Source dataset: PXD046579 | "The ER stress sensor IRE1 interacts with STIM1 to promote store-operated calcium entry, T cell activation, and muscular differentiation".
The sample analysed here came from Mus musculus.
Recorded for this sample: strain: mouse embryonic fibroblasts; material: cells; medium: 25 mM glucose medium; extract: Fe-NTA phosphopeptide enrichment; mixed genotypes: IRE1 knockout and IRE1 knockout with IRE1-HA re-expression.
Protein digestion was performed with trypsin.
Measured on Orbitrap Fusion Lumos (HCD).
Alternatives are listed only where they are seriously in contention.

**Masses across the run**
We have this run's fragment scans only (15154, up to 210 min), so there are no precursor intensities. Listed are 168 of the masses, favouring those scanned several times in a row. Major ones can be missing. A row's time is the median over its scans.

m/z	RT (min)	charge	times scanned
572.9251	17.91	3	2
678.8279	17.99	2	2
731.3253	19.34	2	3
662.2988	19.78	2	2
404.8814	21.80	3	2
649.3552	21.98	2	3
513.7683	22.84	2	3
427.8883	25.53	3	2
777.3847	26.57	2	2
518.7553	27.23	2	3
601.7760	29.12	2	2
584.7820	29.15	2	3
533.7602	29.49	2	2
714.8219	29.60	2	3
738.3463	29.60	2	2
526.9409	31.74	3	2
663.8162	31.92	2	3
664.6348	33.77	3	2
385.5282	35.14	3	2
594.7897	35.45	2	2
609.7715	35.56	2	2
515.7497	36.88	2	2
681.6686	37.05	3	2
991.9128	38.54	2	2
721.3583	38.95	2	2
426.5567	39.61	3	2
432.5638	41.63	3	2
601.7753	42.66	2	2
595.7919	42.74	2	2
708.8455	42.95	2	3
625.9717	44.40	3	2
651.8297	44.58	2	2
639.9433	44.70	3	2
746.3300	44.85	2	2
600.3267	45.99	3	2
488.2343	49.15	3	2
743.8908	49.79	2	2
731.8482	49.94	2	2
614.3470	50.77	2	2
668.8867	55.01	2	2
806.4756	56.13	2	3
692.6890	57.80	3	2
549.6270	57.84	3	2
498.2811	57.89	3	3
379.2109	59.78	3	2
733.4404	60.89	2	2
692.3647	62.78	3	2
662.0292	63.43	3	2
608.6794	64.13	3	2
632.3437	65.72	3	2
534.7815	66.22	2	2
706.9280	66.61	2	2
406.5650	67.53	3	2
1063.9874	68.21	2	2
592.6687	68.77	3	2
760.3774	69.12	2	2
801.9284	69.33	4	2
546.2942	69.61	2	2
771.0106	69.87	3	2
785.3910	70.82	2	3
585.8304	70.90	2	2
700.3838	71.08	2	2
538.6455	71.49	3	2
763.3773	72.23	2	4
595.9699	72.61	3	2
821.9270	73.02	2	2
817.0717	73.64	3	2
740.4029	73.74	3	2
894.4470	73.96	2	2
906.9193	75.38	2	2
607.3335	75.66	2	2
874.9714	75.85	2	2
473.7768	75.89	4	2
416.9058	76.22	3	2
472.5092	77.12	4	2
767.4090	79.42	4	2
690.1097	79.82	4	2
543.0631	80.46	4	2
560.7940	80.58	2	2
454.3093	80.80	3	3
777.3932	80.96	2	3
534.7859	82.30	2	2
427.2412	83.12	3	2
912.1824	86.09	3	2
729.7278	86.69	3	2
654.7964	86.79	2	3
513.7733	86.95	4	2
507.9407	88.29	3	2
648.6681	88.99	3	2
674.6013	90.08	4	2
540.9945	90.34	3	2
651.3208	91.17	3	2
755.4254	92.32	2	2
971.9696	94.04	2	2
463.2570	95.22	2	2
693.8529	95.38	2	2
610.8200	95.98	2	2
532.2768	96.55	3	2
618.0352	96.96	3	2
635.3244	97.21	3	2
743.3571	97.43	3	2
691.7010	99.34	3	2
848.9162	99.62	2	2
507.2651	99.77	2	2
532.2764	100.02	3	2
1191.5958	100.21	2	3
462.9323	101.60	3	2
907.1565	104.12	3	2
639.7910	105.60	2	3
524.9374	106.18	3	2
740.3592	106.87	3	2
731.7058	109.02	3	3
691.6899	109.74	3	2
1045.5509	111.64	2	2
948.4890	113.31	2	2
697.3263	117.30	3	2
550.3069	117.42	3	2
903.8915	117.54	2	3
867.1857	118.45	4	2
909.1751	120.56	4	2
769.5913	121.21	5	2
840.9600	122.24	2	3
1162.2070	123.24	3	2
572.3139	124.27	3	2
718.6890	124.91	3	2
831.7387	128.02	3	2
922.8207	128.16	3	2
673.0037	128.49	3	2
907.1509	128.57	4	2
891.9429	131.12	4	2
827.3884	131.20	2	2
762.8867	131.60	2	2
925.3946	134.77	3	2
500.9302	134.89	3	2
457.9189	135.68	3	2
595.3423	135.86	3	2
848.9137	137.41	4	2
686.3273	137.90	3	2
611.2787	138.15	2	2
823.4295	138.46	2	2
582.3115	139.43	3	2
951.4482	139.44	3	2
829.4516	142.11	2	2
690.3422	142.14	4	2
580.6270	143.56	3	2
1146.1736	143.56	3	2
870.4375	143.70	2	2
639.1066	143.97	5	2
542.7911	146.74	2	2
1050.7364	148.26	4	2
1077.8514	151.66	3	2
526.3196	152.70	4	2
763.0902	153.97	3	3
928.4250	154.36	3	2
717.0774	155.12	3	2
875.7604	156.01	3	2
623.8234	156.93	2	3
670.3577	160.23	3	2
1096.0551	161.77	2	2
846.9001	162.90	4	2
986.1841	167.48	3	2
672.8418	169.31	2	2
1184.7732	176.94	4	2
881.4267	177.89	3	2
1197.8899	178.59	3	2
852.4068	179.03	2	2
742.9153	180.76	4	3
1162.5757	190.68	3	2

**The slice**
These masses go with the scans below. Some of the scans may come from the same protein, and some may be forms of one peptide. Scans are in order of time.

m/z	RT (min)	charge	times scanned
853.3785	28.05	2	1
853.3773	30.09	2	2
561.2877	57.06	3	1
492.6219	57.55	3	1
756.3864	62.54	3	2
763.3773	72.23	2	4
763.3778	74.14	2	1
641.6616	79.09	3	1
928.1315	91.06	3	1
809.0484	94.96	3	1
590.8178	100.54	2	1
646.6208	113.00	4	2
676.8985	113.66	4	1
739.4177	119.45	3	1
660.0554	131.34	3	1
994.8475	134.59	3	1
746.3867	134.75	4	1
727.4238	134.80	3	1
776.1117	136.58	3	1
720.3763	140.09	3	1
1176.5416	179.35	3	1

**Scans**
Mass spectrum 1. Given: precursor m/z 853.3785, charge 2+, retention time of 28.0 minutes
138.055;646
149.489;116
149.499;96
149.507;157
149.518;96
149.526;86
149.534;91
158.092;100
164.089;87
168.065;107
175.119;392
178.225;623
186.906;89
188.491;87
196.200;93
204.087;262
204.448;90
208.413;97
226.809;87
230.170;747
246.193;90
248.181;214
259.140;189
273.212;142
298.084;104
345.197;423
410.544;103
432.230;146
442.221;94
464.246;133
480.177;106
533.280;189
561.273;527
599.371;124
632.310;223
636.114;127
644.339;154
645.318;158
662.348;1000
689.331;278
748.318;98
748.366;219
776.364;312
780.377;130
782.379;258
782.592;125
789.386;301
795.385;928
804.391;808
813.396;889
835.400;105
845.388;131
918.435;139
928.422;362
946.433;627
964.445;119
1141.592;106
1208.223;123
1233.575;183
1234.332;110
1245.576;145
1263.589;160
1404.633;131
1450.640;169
Ranking:
- [TMT6plex]-DSEAGSST[Phospho]PTTSTR - 50%
- [TMT6plex]-DSEAGSS[Phospho]TPTTSTR - 45%
The fragments leave the site open.
From: SWI/SNF-related matrix-associated actin-dependent regulator of chromatin subfamily A member 4 (Smarca4, Q3TKT4)
Labelled peaks (top candidate): 158.09 -> y_1-NH3, 175.12 -> y_1, 230.17 -> whole tag, 259.14 -> y_2-NH3, 345.20 -> b_1, 432.23 -> b_2, 464.25 -> y_4, 533.28 -> a_3, 561.27 -> b_3, 632.31 -> b_4, 644.34 -> y_6-H2O, 645.32 -> y_6-NH3, 662.35 -> y_6, 689.33 -> b_5, 748.37 -> a_6, 776.36 -> b_6, 804.39 -> prec-H3PO4 2+, 845.39 -> b_7-H2O, 946.43 -> b_8-H3PO4, 1245.58 -> b_11-H3PO4, 1263.59 -> y_13-H3PO4

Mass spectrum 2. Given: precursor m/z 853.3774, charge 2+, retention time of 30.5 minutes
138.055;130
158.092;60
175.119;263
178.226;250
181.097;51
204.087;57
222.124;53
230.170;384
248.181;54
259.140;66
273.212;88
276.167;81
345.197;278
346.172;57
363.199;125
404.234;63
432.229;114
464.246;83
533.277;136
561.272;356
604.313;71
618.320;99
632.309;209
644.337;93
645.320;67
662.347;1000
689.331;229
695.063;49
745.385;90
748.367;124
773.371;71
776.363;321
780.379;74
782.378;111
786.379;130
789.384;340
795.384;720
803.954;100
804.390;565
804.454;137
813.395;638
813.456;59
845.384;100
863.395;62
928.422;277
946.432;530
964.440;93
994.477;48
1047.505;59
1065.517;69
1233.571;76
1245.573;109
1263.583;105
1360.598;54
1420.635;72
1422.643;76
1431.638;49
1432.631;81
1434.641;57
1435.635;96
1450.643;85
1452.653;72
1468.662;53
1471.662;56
Ranking:
- [TMT6plex]-DSEAGSST[Phospho]PTTSTR - 95%
From: SWI/SNF-related matrix-associated actin-dependent regulator of chromatin subfamily A member 4 (Smarca4, Q3TKT4)
Labelled peaks: 158.09 -> y_1-NH3, 175.12 -> y_1, 230.17 -> whole tag, 259.14 -> y_2-NH3, 276.17 -> y_2, 345.20 -> b_1, 346.17 -> y_3-NH3, 363.20 -> y_3, 404.23 -> a_2, 432.23 -> b_2, 464.25 -> y_4, 533.28 -> a_3, 561.27 -> b_3, 604.31 -> a_4, 632.31 -> b_4, 644.34 -> y_6-H2O, 645.32 -> y_6-NH3, 662.35 -> y_6, 689.33 -> b_5, 745.39 -> y_7-H3PO4, 748.37 -> a_6, 776.36 -> b_6, 804.39 -> prec-H3PO4 2+, 845.38 -> b_7-H2O, 863.40 -> b_7, 946.43 -> b_8-H3PO4, 1047.51 -> y_11-H3PO4, 1245.57 -> b_11-H3PO4, 1263.58 -> y_13-H3PO4

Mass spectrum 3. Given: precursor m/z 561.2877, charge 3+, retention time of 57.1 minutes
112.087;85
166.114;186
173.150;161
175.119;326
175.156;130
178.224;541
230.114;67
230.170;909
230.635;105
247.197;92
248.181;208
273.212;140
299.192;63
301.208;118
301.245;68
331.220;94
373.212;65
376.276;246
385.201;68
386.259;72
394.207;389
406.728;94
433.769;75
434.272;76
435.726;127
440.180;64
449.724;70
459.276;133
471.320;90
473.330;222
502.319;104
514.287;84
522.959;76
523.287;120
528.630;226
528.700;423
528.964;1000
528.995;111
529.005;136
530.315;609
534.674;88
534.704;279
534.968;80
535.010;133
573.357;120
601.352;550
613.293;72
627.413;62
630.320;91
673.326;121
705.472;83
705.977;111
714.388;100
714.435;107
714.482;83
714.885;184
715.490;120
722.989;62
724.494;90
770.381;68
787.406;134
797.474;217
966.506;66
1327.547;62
Ranking:
- [TMT6plex]-ATGAALT[Phospho]PTEERR - 99%
From: Unconventional myosin-IXb (Myo9b, Q9QY06)
Labelled peaks: 112.09 -> immonium R-NH3, 166.11 -> y_2 2+, 175.12 -> y_1, 230.11 -> internal TGA, 230.17 -> whole tag, 230.64 -> y_3 2+, 273.21 -> a_1, 301.21 -> b_1, 331.22 -> y_2, 385.20 -> y_6-H2O 2+, 394.21 -> y_6 2+, 435.73 -> y_7-H3PO4 2+, 459.28 -> b_3, 502.32 -> a_4, 528.63 -> prec-H3PO4 3+, 530.32 -> b_4, 573.36 -> a_5, 601.35 -> b_5, 613.29 -> internal PTEER, 673.33 -> y_5-NH3, 714.44 -> b_6, 770.38 -> y_6-NH3, 787.41 -> y_6, 797.47 -> b_7-H3PO4

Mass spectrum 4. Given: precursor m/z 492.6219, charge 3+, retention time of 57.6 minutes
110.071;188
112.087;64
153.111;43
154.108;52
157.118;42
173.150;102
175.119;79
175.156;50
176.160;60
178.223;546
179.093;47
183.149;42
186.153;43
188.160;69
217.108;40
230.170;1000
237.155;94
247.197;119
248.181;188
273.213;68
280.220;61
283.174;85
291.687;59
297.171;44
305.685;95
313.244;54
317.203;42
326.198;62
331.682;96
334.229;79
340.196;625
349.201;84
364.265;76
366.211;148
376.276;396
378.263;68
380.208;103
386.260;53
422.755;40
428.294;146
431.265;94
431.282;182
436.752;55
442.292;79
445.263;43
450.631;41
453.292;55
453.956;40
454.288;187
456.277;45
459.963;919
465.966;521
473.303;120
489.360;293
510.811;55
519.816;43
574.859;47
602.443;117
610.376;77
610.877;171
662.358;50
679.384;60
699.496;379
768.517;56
Ranking:
- [TMT6plex]-SRHS[Phospho]PLLK[TMT6plex] - 99%
From: Kinesin-like protein KIF20A (Kif20a, P97329)
Labelled peaks: 110.07 -> immonium H, 112.09 -> immonium R-NH3, 230.17 -> whole tag, 237.16 -> b_2 2+, 297.17 -> b_3-NH3 2+, 305.69 -> b_3 2+, 317.20 -> b_1, 340.20 -> b_4-H3PO4 2+, 376.28 -> y_1, 445.26 -> b_6-H3PO4 2+, 453.29 -> y_6-H3PO4 2+, 456.28 -> b_2-NH3, 459.96 -> prec-H3PO4 3+, 473.30 -> b_2, 489.36 -> y_2, 602.44 -> y_3, 679.38 -> b_4-H3PO4, 699.50 -> y_4, 768.52 -> y_5-H3PO4

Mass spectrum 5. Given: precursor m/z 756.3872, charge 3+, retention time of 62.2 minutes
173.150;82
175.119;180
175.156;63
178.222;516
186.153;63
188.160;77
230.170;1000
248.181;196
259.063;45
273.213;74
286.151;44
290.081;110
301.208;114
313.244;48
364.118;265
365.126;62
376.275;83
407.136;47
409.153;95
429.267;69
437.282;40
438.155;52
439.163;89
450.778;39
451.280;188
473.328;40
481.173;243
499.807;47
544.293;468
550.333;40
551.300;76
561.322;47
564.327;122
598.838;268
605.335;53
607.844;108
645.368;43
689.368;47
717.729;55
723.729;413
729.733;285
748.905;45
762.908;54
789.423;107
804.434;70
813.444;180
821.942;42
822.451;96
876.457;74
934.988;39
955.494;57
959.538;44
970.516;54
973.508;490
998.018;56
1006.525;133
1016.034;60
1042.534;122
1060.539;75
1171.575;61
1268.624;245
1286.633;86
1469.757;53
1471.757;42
Ranking:
- [TMT6plex]-AQDK[TMT6plex]PES[Phospho]PSGSTQIQR - 99%
From: Unconventional myosin-IXb (Myo9b, Q9QY06)
Labelled peaks: 175.12 -> y_1, 230.17 -> whole tag, 273.21 -> a_1, 286.15 -> y_2-NH3, 301.21 -> b_1, 429.27 -> b_2, 451.28 -> b_4 2+, 499.81 -> b_5 2+, 544.29 -> b_3, 564.33 -> b_6 2+, 598.84 -> b_7-H3PO4 2+, 645.37 -> y_5, 723.73 -> prec-H3PO4 3+, 762.91 -> b_11-H3PO4 2+, 789.42 -> y_7, 876.46 -> y_8, 934.99 -> y_15-H3PO4 2+, 955.49 -> y_9-H2O, 973.51 -> y_9, 1042.53 -> y_10-H3PO4, 1171.58 -> y_11-H3PO4, 1268.62 -> y_12-H3PO4

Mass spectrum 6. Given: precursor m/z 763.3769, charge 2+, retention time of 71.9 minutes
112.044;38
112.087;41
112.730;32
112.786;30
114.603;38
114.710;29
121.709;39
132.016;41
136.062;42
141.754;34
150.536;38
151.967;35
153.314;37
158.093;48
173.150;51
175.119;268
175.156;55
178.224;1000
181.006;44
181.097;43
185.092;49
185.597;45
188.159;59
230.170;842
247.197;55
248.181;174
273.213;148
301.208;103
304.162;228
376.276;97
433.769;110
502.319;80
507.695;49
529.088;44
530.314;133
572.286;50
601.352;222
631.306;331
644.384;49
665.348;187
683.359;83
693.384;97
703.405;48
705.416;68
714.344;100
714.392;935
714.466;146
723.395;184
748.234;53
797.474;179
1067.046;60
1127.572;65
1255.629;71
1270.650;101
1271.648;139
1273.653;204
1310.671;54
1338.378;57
Against scan 3, this peptide measures about 156.10 Da lighter. Shared peaks include that scan's b_1, b_4, b_5 and y_1. Moved by the same mass: scan 3's y_6 to 631.31 (y_5 here).
Ranking:
- [TMT6plex]-ATGAALT[Phospho]PTEER - 99%
From: Unconventional myosin-IXb (Myo9b, Q9QY06)
Labelled peaks: 112.09 -> immonium R-NH3, 158.09 -> y_1-NH3, 175.12 -> y_1, 230.17 -> whole tag, 273.21 -> a_1, 301.21 -> b_1, 304.16 -> y_2, 502.32 -> a_4, 530.31 -> b_4, 601.35 -> b_5, 631.31 -> y_5, 714.34 -> y_6-H3PO4, 714.39 -> prec-H3PO4 2+, 797.47 -> b_7-H3PO4, 1127.57 -> y_11-H3PO4

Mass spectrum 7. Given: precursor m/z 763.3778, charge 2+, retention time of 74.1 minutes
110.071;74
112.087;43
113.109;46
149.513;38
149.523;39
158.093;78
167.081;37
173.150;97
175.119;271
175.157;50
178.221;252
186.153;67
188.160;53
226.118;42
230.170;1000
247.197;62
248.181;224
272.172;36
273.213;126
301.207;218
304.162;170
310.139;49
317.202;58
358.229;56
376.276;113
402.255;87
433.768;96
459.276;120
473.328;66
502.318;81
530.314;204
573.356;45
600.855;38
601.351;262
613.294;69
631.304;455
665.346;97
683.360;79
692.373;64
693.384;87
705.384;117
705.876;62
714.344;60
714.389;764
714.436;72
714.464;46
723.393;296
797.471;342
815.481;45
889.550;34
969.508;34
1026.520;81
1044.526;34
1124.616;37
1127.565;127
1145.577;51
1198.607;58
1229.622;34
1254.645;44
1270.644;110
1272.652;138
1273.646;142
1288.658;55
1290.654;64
The same precursor as scan 6, but 2 min later. Recurring here: that scan's b_1, b_4, b_5, y_1, y_2 and y_5.
Ranking:
- [TMT6plex]-ATGAALT[Phospho]PTEER - 95%
From: Unconventional myosin-IXb (Myo9b, Q9QY06)
Labelled peaks: 112.09 -> immonium R-NH3, 158.09 -> y_1-NH3, 175.12 -> y_1, 230.17 -> whole tag, 273.21 -> a_1, 301.21 -> b_1, 304.16 -> y_2, 402.26 -> b_2, 459.28 -> b_3, 502.32 -> a_4, 530.31 -> b_4, 573.36 -> a_5, 601.35 -> b_5, 613.29 -> y_5-H2O, 631.30 -> y_5, 714.34 -> y_6-H3PO4, 714.39 -> prec-H3PO4 2+, 714.44 -> b_6, 797.47 -> b_7-H3PO4, 969.51 -> y_9-H3PO4, 1026.52 -> y_10-H3PO4, 1124.62 -> b_10-H3PO4, 1127.57 -> y_11-H3PO4

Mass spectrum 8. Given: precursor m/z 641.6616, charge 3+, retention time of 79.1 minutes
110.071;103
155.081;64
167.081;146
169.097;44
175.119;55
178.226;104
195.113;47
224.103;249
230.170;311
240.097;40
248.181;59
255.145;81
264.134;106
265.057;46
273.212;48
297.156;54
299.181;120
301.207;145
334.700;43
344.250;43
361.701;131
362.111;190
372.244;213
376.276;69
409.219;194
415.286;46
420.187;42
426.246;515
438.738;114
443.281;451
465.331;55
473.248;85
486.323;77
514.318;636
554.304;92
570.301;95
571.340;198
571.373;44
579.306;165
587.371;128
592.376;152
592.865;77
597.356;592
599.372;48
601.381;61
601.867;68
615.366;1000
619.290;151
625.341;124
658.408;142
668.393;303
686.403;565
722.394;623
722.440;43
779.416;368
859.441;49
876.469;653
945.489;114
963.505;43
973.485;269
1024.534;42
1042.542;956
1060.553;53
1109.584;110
Ranking:
- [TMT6plex]-AAAATAPPS[Phospho]PGPAQPGPR - 99%
From: Sterile alpha motif domain-containing protein 1 (Samd1, D3YXK1)
Labelled peaks: 155.08 -> internal PG, 169.10 -> internal AP, 175.12 -> y_1, 195.11 -> internal PP, 230.17 -> whole tag, 255.15 -> y_2-NH3, 265.06 -> internal PS[Phospho], 273.21 -> a_1, 297.16 -> internal PAQ, 301.21 -> b_1, 344.25 -> a_2, 361.70 -> y_7 2+, 362.11 -> internal PPS[Phospho], 372.24 -> b_2, 409.22 -> y_4-NH3, 415.29 -> a_3, 426.25 -> y_4, 438.74 -> y_9 2+, 443.28 -> b_3, 473.25 -> y_10-H3PO4 2+, 486.32 -> a_4, 514.32 -> b_4, 554.30 -> y_5, 570.30 -> y_12-H3PO4 2+, 587.37 -> a_5, 597.36 -> b_5-H2O, 615.37 -> b_5, 619.29 -> y_12 2+, 625.34 -> y_6, 658.41 -> a_6, 668.39 -> b_6-H2O, 686.40 -> b_6, 722.39 -> y_7, 779.42 -> y_8, 859.44 -> y_9-NH3, 876.47 -> y_9, 945.49 -> y_10-H3PO4, 1042.54 -> y_11-H3PO4

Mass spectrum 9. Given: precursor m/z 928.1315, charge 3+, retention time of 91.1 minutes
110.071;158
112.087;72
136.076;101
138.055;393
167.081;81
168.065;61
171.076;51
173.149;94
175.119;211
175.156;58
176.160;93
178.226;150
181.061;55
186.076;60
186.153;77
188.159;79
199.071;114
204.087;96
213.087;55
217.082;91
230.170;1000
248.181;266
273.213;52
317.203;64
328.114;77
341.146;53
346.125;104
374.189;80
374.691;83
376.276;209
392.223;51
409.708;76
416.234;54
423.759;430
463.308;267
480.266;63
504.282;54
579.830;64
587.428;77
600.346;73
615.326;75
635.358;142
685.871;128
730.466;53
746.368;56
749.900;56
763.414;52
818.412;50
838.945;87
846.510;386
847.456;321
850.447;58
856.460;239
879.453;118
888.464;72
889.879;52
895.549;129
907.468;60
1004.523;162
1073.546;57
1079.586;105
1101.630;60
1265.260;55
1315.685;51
Ranking:
- [TMT6plex]-K[TMT6plex]SGDPSAGPDAGLS[Phospho]PGSQGDSK[TMT6plex] - 99%
From: Unconventional myosin-IXb (Myo9b, Q9QY06)
Labelled peaks: 230.17 -> whole tag, 341.15 -> internal AGPD, 376.28 -> y_1, 423.76 -> b_4 2+, 463.31 -> y_2, 579.83 -> b_8 2+, 587.43 -> b_1, 635.36 -> y_4, 685.87 -> b_10 2+, 749.90 -> b_12 2+, 763.41 -> y_5, 846.51 -> b_4, 850.45 -> y_6, 907.47 -> y_7, 1004.52 -> y_8, 1073.55 -> y_9-H3PO4, 1101.63 -> b_7

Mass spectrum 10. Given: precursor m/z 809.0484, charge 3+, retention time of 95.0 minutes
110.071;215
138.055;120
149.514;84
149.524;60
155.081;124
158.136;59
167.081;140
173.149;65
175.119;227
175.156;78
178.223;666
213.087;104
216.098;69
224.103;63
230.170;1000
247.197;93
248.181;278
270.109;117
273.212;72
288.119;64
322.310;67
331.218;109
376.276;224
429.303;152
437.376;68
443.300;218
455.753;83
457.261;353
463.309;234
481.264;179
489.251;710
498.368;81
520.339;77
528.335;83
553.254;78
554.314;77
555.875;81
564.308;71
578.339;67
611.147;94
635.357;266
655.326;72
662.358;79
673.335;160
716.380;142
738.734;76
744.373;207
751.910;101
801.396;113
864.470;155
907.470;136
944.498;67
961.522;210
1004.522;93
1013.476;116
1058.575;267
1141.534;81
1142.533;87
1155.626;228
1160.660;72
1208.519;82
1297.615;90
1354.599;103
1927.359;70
Relative to scan 9, this peptide measures about 357.25 Da lighter. The peaks in common include scan 9's y_1, y_2, y_4, y_7 and y_8. Moved by the same mass: scan 9's b_4 to 489.25 (b_3 here), b_7 to 744.37 (b_6 here).
Ranking:
- [TMT6plex]-SGDPSAGPDAGLS[Phospho]PGSQGDSK[TMT6plex] - 99%
From: Unconventional myosin-IXb (Myo9b, Q9QY06)
Labelled peaks: 216.10 -> internal SAG, 230.17 -> whole tag, 270.11 -> internal GDP, 376.28 -> y_1, 463.31 -> y_2, 489.25 -> b_3, 578.34 -> y_3, 635.36 -> y_4, 655.33 -> b_5-H2O, 673.34 -> b_5, 716.38 -> a_6, 744.37 -> b_6, 801.40 -> b_7, 907.47 -> y_7, 1004.52 -> y_8, 1013.48 -> b_9, 1141.53 -> b_11, 1142.53 -> b_11 iso1

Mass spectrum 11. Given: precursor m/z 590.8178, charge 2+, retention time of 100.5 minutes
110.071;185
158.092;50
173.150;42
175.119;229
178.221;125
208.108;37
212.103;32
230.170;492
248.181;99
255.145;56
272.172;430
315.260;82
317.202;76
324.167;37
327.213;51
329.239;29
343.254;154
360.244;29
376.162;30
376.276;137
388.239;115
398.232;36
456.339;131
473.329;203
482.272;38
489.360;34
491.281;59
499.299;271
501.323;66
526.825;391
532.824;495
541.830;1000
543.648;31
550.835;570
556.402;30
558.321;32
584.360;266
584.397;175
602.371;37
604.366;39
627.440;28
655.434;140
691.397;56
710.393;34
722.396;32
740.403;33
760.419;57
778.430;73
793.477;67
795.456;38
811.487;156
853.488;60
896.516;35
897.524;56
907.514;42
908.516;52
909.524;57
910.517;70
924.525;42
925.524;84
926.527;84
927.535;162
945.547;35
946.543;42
Ranking:
- [TMT6plex]-LLQASS[Phospho]PR - 95%
From: TATA box-binding protein-associated factor RNA polymerase I subunit C (Taf1c, Q6PDZ2)
Labelled peaks: 158.09 -> y_1-NH3, 175.12 -> y_1, 230.17 -> whole tag, 255.15 -> y_2-NH3, 272.17 -> y_2, 315.26 -> a_1, 343.25 -> b_1, 456.34 -> b_2, 541.83 -> prec-H3PO4 2+, 556.40 -> a_3, 584.40 -> b_3, 627.44 -> a_4, 655.43 -> b_4, 740.40 -> y_7-H3PO4, 811.49 -> b_6-H3PO4

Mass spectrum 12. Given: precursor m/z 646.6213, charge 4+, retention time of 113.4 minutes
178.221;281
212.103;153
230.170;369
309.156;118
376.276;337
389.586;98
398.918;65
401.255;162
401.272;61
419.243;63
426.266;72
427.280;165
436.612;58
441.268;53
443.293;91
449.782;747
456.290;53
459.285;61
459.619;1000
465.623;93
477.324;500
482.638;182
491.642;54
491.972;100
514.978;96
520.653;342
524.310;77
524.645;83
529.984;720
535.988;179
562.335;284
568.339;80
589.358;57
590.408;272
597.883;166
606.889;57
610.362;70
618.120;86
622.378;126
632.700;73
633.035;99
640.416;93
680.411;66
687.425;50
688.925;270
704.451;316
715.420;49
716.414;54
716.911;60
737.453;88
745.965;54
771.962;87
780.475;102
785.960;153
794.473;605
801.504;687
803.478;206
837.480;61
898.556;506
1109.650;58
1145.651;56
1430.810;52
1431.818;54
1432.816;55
Ranking:
- [TMT6plex]-GRPPAEK[TMT6plex]LS[Phospho]PNPPNLTK[TMT6plex] - 99%
From: SWI/SNF-related matrix-associated actin-dependent regulator of chromatin subfamily A member 4 (Smarca4, Q3TKT4)
Labelled peaks: 212.10 -> internal PN, 230.17 -> whole tag, 309.16 -> internal PNP, 376.28 -> y_1, 398.92 -> b_7 3+, 401.26 -> y_5 2+, 419.24 -> b_6 2+, 426.27 -> b_2-NH3, 436.61 -> b_8 3+, 441.27 -> y_6-NH3 2+, 443.29 -> b_2, 449.78 -> y_6 2+, 477.32 -> y_2, 589.36 -> b_7-NH3 2+, 590.41 -> y_3, 687.43 -> y_4-NH3, 688.93 -> b_9-H3PO4 2+, 704.45 -> y_4, 737.45 -> b_10-H3PO4 2+, 794.47 -> b_11-H3PO4 2+, 801.50 -> y_5, 837.48 -> b_6, 898.56 -> y_6, 1109.65 -> y_8

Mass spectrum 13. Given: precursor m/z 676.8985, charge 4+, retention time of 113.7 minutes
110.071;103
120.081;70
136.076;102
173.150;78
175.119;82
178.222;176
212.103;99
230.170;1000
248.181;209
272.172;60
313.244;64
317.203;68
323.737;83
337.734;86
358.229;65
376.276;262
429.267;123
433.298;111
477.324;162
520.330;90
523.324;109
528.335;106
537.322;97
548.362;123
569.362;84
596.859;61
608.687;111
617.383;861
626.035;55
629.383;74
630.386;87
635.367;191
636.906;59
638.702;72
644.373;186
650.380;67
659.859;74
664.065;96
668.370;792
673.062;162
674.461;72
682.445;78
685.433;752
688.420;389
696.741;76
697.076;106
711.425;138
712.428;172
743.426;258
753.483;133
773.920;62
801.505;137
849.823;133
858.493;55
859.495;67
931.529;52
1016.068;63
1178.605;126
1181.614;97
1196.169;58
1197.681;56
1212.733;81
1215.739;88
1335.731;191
Ranking:
- [TMT6plex]-SK[TMT6plex]PSSQFDPNK[TMT6plex]LAPSGK[TMT6plex] - 99%
From: Exosome complex component 10 (Exosc10, P56960)
Labelled peaks: 120.08 -> immonium F, 212.10 -> internal PN, 230.17 -> whole tag, 317.20 -> b_1, 337.73 -> b_2 2+, 376.28 -> y_1, 433.30 -> y_2, 520.33 -> y_3, 537.32 -> b_6 2+, 569.36 -> internal PNK[TMT6plex], 617.38 -> y_4, 629.38 -> internal K[TMT6plex]PSS, 635.37 -> b_11 3+, 636.91 -> y_8 2+, 659.86 -> b_8-NH3 2+, 668.37 -> b_8 2+, 673.06 -> b_12 3+, 674.46 -> b_2, 682.45 -> internal PNK[TMT6plex]L, 685.43 -> y_9 2+, 688.42 -> y_5, 696.74 -> b_13 3+, 697.08 -> b_13 3+ iso1, 753.48 -> internal PNK[TMT6plex]LA, 773.92 -> b_10 2+, 801.51 -> y_6, 1016.07 -> y_15 2+, 1335.73 -> b_8

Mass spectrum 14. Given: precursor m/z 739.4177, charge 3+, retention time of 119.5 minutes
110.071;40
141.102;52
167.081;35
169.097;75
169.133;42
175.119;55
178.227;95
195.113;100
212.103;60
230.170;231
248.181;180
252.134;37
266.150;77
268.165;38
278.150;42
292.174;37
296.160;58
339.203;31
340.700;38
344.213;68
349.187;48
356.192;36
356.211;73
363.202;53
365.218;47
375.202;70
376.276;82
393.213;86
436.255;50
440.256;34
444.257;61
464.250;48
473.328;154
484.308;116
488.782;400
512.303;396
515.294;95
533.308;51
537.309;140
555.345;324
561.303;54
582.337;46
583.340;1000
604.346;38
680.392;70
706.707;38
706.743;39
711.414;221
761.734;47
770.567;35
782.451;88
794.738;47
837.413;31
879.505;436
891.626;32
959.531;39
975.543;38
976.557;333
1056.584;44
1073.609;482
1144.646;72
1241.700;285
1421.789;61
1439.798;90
Ranking:
- [TMT6plex]-GGPAAPPPTPAPPPAPVAAPTR - 99%
From: Sterile alpha motif domain-containing protein 1 (Samd1, D3YXK1)
Labelled peaks: 141.10 -> internal PA-CO, 169.10 -> internal PA, 175.12 -> y_1, 195.11 -> internal PP, 230.17 -> whole tag, 266.15 -> internal APP, 268.17 -> internal APV, 278.15 -> internal PPT-H2O, 296.16 -> internal PPT, 339.20 -> internal APVA, 344.21 -> b_2, 356.19 -> y_3-NH3, 356.21 -> y_7 2+, 363.20 -> internal APPP, 365.22 -> internal PAPV, 393.21 -> internal PPPT, 436.26 -> internal PAPVA, 440.26 -> y_9 2+, 444.26 -> y_4, 464.25 -> internal PPTPA, 484.31 -> a_4, 488.78 -> y_10 2+, 512.30 -> b_4, 515.29 -> y_5, 533.31 -> internal PPAPVA, 537.31 -> y_11 2+, 555.35 -> a_5, 561.30 -> internal PPPTPA, 583.34 -> b_5, 680.39 -> b_6, 711.41 -> y_7, 782.45 -> y_8, 879.51 -> y_9, 959.53 -> y_10-NH3, 975.54 -> b_9, 976.56 -> y_10, 1056.58 -> y_11-NH3, 1073.61 -> y_11, 1144.65 -> y_12, 1241.70 -> y_13, 1421.79 -> y_15-H2O, 1439.80 -> y_15

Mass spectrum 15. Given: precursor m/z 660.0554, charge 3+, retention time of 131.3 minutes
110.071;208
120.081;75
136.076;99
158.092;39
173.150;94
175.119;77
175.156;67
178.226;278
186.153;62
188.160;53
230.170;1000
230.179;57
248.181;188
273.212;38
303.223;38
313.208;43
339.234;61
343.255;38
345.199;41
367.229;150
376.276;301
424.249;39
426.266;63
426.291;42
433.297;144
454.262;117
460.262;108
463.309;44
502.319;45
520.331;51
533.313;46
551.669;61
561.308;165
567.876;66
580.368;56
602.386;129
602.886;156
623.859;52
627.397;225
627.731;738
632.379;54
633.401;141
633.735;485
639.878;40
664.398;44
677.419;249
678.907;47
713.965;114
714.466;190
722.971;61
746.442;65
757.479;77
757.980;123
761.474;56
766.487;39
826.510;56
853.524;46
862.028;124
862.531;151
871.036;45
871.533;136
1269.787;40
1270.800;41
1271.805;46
Ranking:
- [TMT6plex]-HSPLLK[TMT6plex]S[Phospho]PFGK[TMT6plex] - 99%
From: Kinesin-like protein KIF20A (Kif20a, P97329)
Labelled peaks: 110.07 -> immonium H, 120.08 -> immonium F, 230.17 -> whole tag, 339.23 -> a_1, 367.23 -> b_1, 376.28 -> y_1, 426.27 -> a_2, 433.30 -> y_2, 454.26 -> b_2, 567.88 -> b_6 2+, 580.37 -> y_3, 602.39 -> b_7-H3PO4 2+, 602.89 -> b_7-H3PO4 2+ iso1, 627.40 -> prec-H3PO4 3+, 664.40 -> b_4, 677.42 -> y_4, 713.97 -> y_9-H3PO4 2+, 714.47 -> y_9-H3PO4 2+ iso1, 746.44 -> y_5-H3PO4, 757.48 -> y_10-H3PO4 2+, 757.98 -> y_10-H3PO4 2+ iso1

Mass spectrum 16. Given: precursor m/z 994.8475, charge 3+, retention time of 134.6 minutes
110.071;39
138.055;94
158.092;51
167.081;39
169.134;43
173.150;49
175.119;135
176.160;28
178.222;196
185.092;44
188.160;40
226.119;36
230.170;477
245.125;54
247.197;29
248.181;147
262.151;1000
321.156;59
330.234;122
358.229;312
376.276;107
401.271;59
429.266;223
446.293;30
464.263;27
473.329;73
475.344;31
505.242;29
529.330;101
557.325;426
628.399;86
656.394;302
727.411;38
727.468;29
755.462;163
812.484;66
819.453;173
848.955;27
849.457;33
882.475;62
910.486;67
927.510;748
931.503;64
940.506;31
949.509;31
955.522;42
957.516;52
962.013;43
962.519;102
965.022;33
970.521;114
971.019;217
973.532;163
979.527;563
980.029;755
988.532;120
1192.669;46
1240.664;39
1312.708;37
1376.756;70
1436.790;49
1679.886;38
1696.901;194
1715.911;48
Ranking:
- [TMT6plex]-QAQVVGDPPGS[Phospho]PSPVQRPTTLALDSR - 98%
From: Unconventional myosin-IXb (Myo9b, Q9QY06)
Labelled peaks: 158.09 -> y_1-NH3, 167.08 -> internal PS-H2O, 175.12 -> y_1, 185.09 -> internal PS, 230.17 -> whole tag, 245.13 -> y_2-NH3, 262.15 -> y_2, 330.23 -> a_1, 358.23 -> b_1, 401.27 -> a_2, 429.27 -> b_2, 529.33 -> a_3, 557.33 -> b_3, 628.40 -> a_4, 656.39 -> b_4, 727.41 -> y_13 2+, 727.47 -> a_5, 755.46 -> b_5, 812.48 -> b_6, 819.45 -> y_15 2+, 882.48 -> y_17-H3PO4 2+, 910.49 -> b_7-NH3, 927.51 -> b_7, 955.52 -> y_9-H2O, 973.53 -> y_9, 979.53 -> y_19-H3PO4 2+, 980.03 -> y_19-H3PO4 2+ iso1, 1240.66 -> y_11-NH3, 1436.79 -> y_13-NH3

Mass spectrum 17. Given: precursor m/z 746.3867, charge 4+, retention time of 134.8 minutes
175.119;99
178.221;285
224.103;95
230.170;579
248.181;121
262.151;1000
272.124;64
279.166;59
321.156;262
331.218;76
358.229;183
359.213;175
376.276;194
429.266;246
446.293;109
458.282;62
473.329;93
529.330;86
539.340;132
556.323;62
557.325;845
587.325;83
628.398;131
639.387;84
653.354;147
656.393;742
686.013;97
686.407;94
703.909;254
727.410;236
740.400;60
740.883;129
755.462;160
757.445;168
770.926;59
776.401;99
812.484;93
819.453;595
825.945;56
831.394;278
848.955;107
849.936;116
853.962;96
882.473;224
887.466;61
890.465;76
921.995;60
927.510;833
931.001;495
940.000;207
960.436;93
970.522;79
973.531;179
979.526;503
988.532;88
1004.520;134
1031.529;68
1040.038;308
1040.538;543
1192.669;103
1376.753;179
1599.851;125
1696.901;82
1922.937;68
The same neutral mass as scan 16, at another charge and at about the same time. Shared peaks include scan 16's b_5, b_6, b_7, y_1, y_2, y_9, y_13 2+ and y_15 2+.
Ranking:
- [TMT6plex]-QAQVVGDPPGS[Phospho]PSPVQRPTTLALDSR - 99%
From: Unconventional myosin-IXb (Myo9b, Q9QY06)
Labelled peaks: 175.12 -> y_1, 230.17 -> whole tag, 262.15 -> y_2, 272.12 -> internal VGD, 358.23 -> b_1, 429.27 -> b_2, 529.33 -> a_3, 557.33 -> b_3, 628.40 -> a_4, 656.39 -> b_4, 686.01 -> y_19 3+, 727.41 -> y_13 2+, 755.46 -> b_5, 770.93 -> y_14 2+, 812.48 -> b_6, 819.45 -> y_15 2+, 853.96 -> y_16-H3PO4 2+, 882.47 -> y_17-H3PO4 2+, 927.51 -> b_7, 931.00 -> y_18-H3PO4 2+, 973.53 -> y_9, 979.53 -> y_19-H3PO4 2+

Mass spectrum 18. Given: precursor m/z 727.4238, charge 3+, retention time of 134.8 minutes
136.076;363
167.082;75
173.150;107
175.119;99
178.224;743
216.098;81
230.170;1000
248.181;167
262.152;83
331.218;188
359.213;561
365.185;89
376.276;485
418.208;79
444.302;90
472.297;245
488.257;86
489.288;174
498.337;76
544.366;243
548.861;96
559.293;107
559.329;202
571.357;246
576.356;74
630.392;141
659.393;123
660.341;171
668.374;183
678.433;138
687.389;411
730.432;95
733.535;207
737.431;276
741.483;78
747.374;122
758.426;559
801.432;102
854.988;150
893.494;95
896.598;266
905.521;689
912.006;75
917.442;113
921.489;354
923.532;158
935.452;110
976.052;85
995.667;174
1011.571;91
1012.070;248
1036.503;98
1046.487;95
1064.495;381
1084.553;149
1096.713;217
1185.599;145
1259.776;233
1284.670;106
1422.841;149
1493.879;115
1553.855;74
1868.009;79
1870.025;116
Ranking:
- [TMT6plex]-EISQAYYTVYK[TMT6plex]K[TMT6plex] - 99%
From: Annexin A3 (Anxa3, O35639)
Labelled peaks: 136.08 -> immonium Y, 216.10 -> internal SQ, 230.17 -> whole tag, 331.22 -> a_1, 359.21 -> b_1, 376.28 -> y_1, 444.30 -> a_2, 472.30 -> b_2, 498.34 -> y_4 2+, 548.86 -> y_5 2+, 559.33 -> b_3, 630.39 -> y_6 2+, 659.39 -> a_4, 687.39 -> b_4, 730.43 -> a_5, 733.54 -> y_2, 758.43 -> b_5, 854.99 -> y_10 2+, 893.49 -> a_6, 896.60 -> y_3, 921.49 -> b_6, 995.67 -> y_4, 1084.55 -> b_7, 1096.71 -> y_5, 1185.60 -> b_8, 1259.78 -> y_6, 1284.67 -> b_9, 1422.84 -> y_7, 1493.88 -> y_8

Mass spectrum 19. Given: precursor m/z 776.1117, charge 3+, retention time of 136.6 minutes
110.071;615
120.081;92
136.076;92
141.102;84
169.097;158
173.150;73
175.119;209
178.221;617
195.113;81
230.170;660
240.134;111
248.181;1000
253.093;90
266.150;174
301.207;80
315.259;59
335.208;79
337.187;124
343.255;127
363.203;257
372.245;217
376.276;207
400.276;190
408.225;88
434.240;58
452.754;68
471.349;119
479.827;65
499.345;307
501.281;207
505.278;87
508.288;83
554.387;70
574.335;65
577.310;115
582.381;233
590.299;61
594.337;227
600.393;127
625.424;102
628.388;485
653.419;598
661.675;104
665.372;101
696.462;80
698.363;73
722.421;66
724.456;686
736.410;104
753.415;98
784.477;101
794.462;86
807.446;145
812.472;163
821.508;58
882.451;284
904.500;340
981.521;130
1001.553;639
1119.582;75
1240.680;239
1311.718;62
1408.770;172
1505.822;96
Ranking:
- [TMT6plex]-AAPLAAPPPAPAAPPAAAPPAGPR - 99%
From: Sterile alpha motif domain-containing protein 1 (Samd1, D3YXK1)
Labelled peaks: 175.12 -> y_1, 230.17 -> whole tag, 240.13 -> internal AAP, 266.15 -> internal APP, 301.21 -> b_1, 337.19 -> internal AAPP, 363.20 -> internal APPP, 372.25 -> b_2, 408.23 -> internal PAPAA, 434.24 -> internal PPAPA, 452.75 -> y_10 2+, 501.28 -> y_11 2+, 505.28 -> internal PPAPAA, 554.39 -> a_4, 577.31 -> y_6-NH3, 582.38 -> b_4, 594.34 -> y_6, 625.42 -> a_5, 653.42 -> b_5, 665.37 -> y_7, 696.46 -> a_6, 724.46 -> b_6, 736.41 -> y_8, 753.42 -> y_17 2+, 807.45 -> y_9, 821.51 -> b_7, 904.50 -> y_10, 1001.55 -> y_11, 1240.68 -> y_14, 1311.72 -> y_15, 1408.77 -> y_16, 1505.82 -> y_17

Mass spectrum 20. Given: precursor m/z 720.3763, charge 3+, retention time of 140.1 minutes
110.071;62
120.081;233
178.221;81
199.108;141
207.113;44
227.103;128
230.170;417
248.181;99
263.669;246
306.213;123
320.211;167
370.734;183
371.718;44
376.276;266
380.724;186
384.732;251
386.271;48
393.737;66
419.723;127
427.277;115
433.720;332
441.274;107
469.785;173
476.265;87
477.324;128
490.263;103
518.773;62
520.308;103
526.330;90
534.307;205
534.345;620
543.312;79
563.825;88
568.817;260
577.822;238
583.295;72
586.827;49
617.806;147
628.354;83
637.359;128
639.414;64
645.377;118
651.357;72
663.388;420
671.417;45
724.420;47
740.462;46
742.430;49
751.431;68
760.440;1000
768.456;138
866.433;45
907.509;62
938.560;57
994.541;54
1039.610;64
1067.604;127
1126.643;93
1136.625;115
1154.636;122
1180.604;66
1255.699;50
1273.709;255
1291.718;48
Ranking:
- [TMT6plex]-RAS[Phospho]LEIGESFPEGTK[TMT6plex] - 99%
From: Unconventional myosin-IXb (Myo9b, Q9QY06)
Labelled peaks: 120.08 -> immonium F, 199.11 -> internal PE-CO, 227.10 -> internal PE, 230.17 -> whole tag, 263.67 -> b_3-H3PO4 2+, 320.21 -> b_4-H3PO4 2+, 371.72 -> y_5-H2O 2+, 376.28 -> y_1, 380.72 -> y_5 2+, 384.73 -> b_5-H3PO4 2+, 386.27 -> b_1, 433.72 -> b_5 2+, 441.27 -> b_6-H3PO4 2+, 469.79 -> b_7-H3PO4 2+, 477.32 -> y_2, 490.26 -> b_6 2+, 518.77 -> b_7 2+, 526.33 -> b_3-H3PO4, 534.31 -> b_8-H3PO4 2+, 534.35 -> y_3, 577.82 -> b_9-H3PO4 2+, 583.30 -> b_8 2+, 617.81 -> b_9-H2O 2+, 639.41 -> b_4-H3PO4, 645.38 -> y_4-H2O, 651.36 -> b_10-H3PO4 2+, 663.39 -> y_4, 742.43 -> y_5-H2O, 760.44 -> y_5, 768.46 -> b_5-H3PO4, 866.43 -> b_5, 907.51 -> y_6, 938.56 -> b_7-H3PO4, 994.54 -> y_7, 1067.60 -> b_8-H3PO4, 1154.64 -> b_9-H3PO4, 1180.60 -> y_9

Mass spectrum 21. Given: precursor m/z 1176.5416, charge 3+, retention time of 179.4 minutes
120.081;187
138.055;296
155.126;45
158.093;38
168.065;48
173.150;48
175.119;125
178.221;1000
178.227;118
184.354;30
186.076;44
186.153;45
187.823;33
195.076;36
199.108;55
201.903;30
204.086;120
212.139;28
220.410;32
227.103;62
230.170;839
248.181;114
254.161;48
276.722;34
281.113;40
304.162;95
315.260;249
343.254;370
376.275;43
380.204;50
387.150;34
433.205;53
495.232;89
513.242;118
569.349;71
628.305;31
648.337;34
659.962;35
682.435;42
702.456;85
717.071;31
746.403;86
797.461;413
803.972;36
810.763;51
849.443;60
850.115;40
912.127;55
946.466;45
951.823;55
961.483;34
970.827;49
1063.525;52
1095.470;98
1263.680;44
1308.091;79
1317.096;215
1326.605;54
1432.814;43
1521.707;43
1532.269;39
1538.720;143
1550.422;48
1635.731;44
Ranking:
- [TMT6plex]-LPELDPRGS[Phospho]DEENLDSETSASTESLLEER - 90%
From: Unconventional myosin-IXb (Myo9b, Q9QY06)
Labelled peaks: 158.09 -> y_1-NH3, 175.12 -> y_1, 230.17 -> whole tag, 304.16 -> y_2, 315.26 -> a_1, 343.25 -> b_1, 433.21 -> y_3, 569.35 -> b_3, 682.44 -> b_4, 746.40 -> y_6, 797.46 -> b_5, 946.47 -> b_15-H3PO4 2+, 1063.53 -> y_9, 1317.10 -> y_24-H3PO4 2+, 1538.72 -> y_14, 1635.73 -> y_15-H2O

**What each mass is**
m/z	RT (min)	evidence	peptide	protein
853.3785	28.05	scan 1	[TMT6plex]-DSEAGSST[Phospho]PTTSTR (site uncertain)	Smarca4
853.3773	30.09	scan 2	[TMT6plex]-DSEAGSST[Phospho]PTTSTR	Smarca4
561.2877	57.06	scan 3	[TMT6plex]-ATGAALT[Phospho]PTEERR	Myo9b
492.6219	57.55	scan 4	[TMT6plex]-SRHS[Phospho]PLLK[TMT6plex]	Kif20a
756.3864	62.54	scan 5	[TMT6plex]-AQDK[TMT6plex]PES[Phospho]PSGSTQIQR	Myo9b
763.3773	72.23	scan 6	[TMT6plex]-ATGAALT[Phospho]PTEER	Myo9b
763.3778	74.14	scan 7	[TMT6plex]-ATGAALT[Phospho]PTEER	Myo9b
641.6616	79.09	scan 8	[TMT6plex]-AAAATAPPS[Phospho]PGPAQPGPR	Samd1
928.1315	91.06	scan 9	[TMT6plex]-K[TMT6plex]SGDPSAGPDAGLS[Phospho]PGSQGDSK[TMT6plex]	Myo9b
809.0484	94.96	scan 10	[TMT6plex]-SGDPSAGPDAGLS[Phospho]PGSQGDSK[TMT6plex]	Myo9b
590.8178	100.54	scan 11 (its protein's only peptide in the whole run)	[TMT6plex]-LLQASS[Phospho]PR	Taf1c (rests on one peptide)
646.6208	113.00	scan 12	[TMT6plex]-GRPPAEK[TMT6plex]LS[Phospho]PNPPNLTK[TMT6plex]	Smarca4
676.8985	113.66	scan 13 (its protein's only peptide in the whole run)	[TMT6plex]-SK[TMT6plex]PSSQFDPNK[TMT6plex]LAPSGK[TMT6plex]	Exosc10 (rests on one peptide)
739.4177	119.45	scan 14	[TMT6plex]-GGPAAPPPTPAPPPAPVAAPTR	Samd1
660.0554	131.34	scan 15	[TMT6plex]-HSPLLK[TMT6plex]S[Phospho]PFGK[TMT6plex]	Kif20a
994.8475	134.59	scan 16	[TMT6plex]-QAQVVGDPPGS[Phospho]PSPVQRPTTLALDSR	Myo9b
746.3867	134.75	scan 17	[TMT6plex]-QAQVVGDPPGS[Phospho]PSPVQRPTTLALDSR	Myo9b
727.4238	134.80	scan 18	[TMT6plex]-EISQAYYTVYK[TMT6plex]K[TMT6plex]	Anxa3
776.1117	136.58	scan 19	[TMT6plex]-AAPLAAPPPAPAAPPAAAPPAGPR	Samd1
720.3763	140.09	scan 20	[TMT6plex]-RAS[Phospho]LEIGESFPEGTK[TMT6plex]	Myo9b
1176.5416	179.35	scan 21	[TMT6plex]-LPELDPRGS[Phospho]DEENLDSETSASTESLLEER	Myo9b

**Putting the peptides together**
- Scans 1, 2 and 12: 2 peptides of SWI/SNF-related matrix-associated actin-dependent regulator of chromatin subfamily A member 4 (Smarca4, Q3TKT4). These scans cover residues 1383-1396 and 1411-1427 of its 1613 residues.
- Scans 3, 5, 6, 7, 9, 10, 16, 17, 20 and 21: 8 peptides of Unconventional myosin-IXb (Myo9b, Q9QY06). These scans cover residues 1173-1187, 1208-1233, 1258-1273, 1311-1323, 1358-1379 and 1941-1969 of its 2114 residues.
- Scans 4 and 15: 2 peptides of Kinesin-like protein KIF20A (Kif20a, P97329). These scans cover residues 873-885 of its 887 residues.
- Scans 8, 14 and 19: 3 peptides of Sterile alpha motif domain-containing protein 1 (Samd1, D3YXK1). These scans cover residues 117-138, 142-159 and 163-186 of its 519 residues.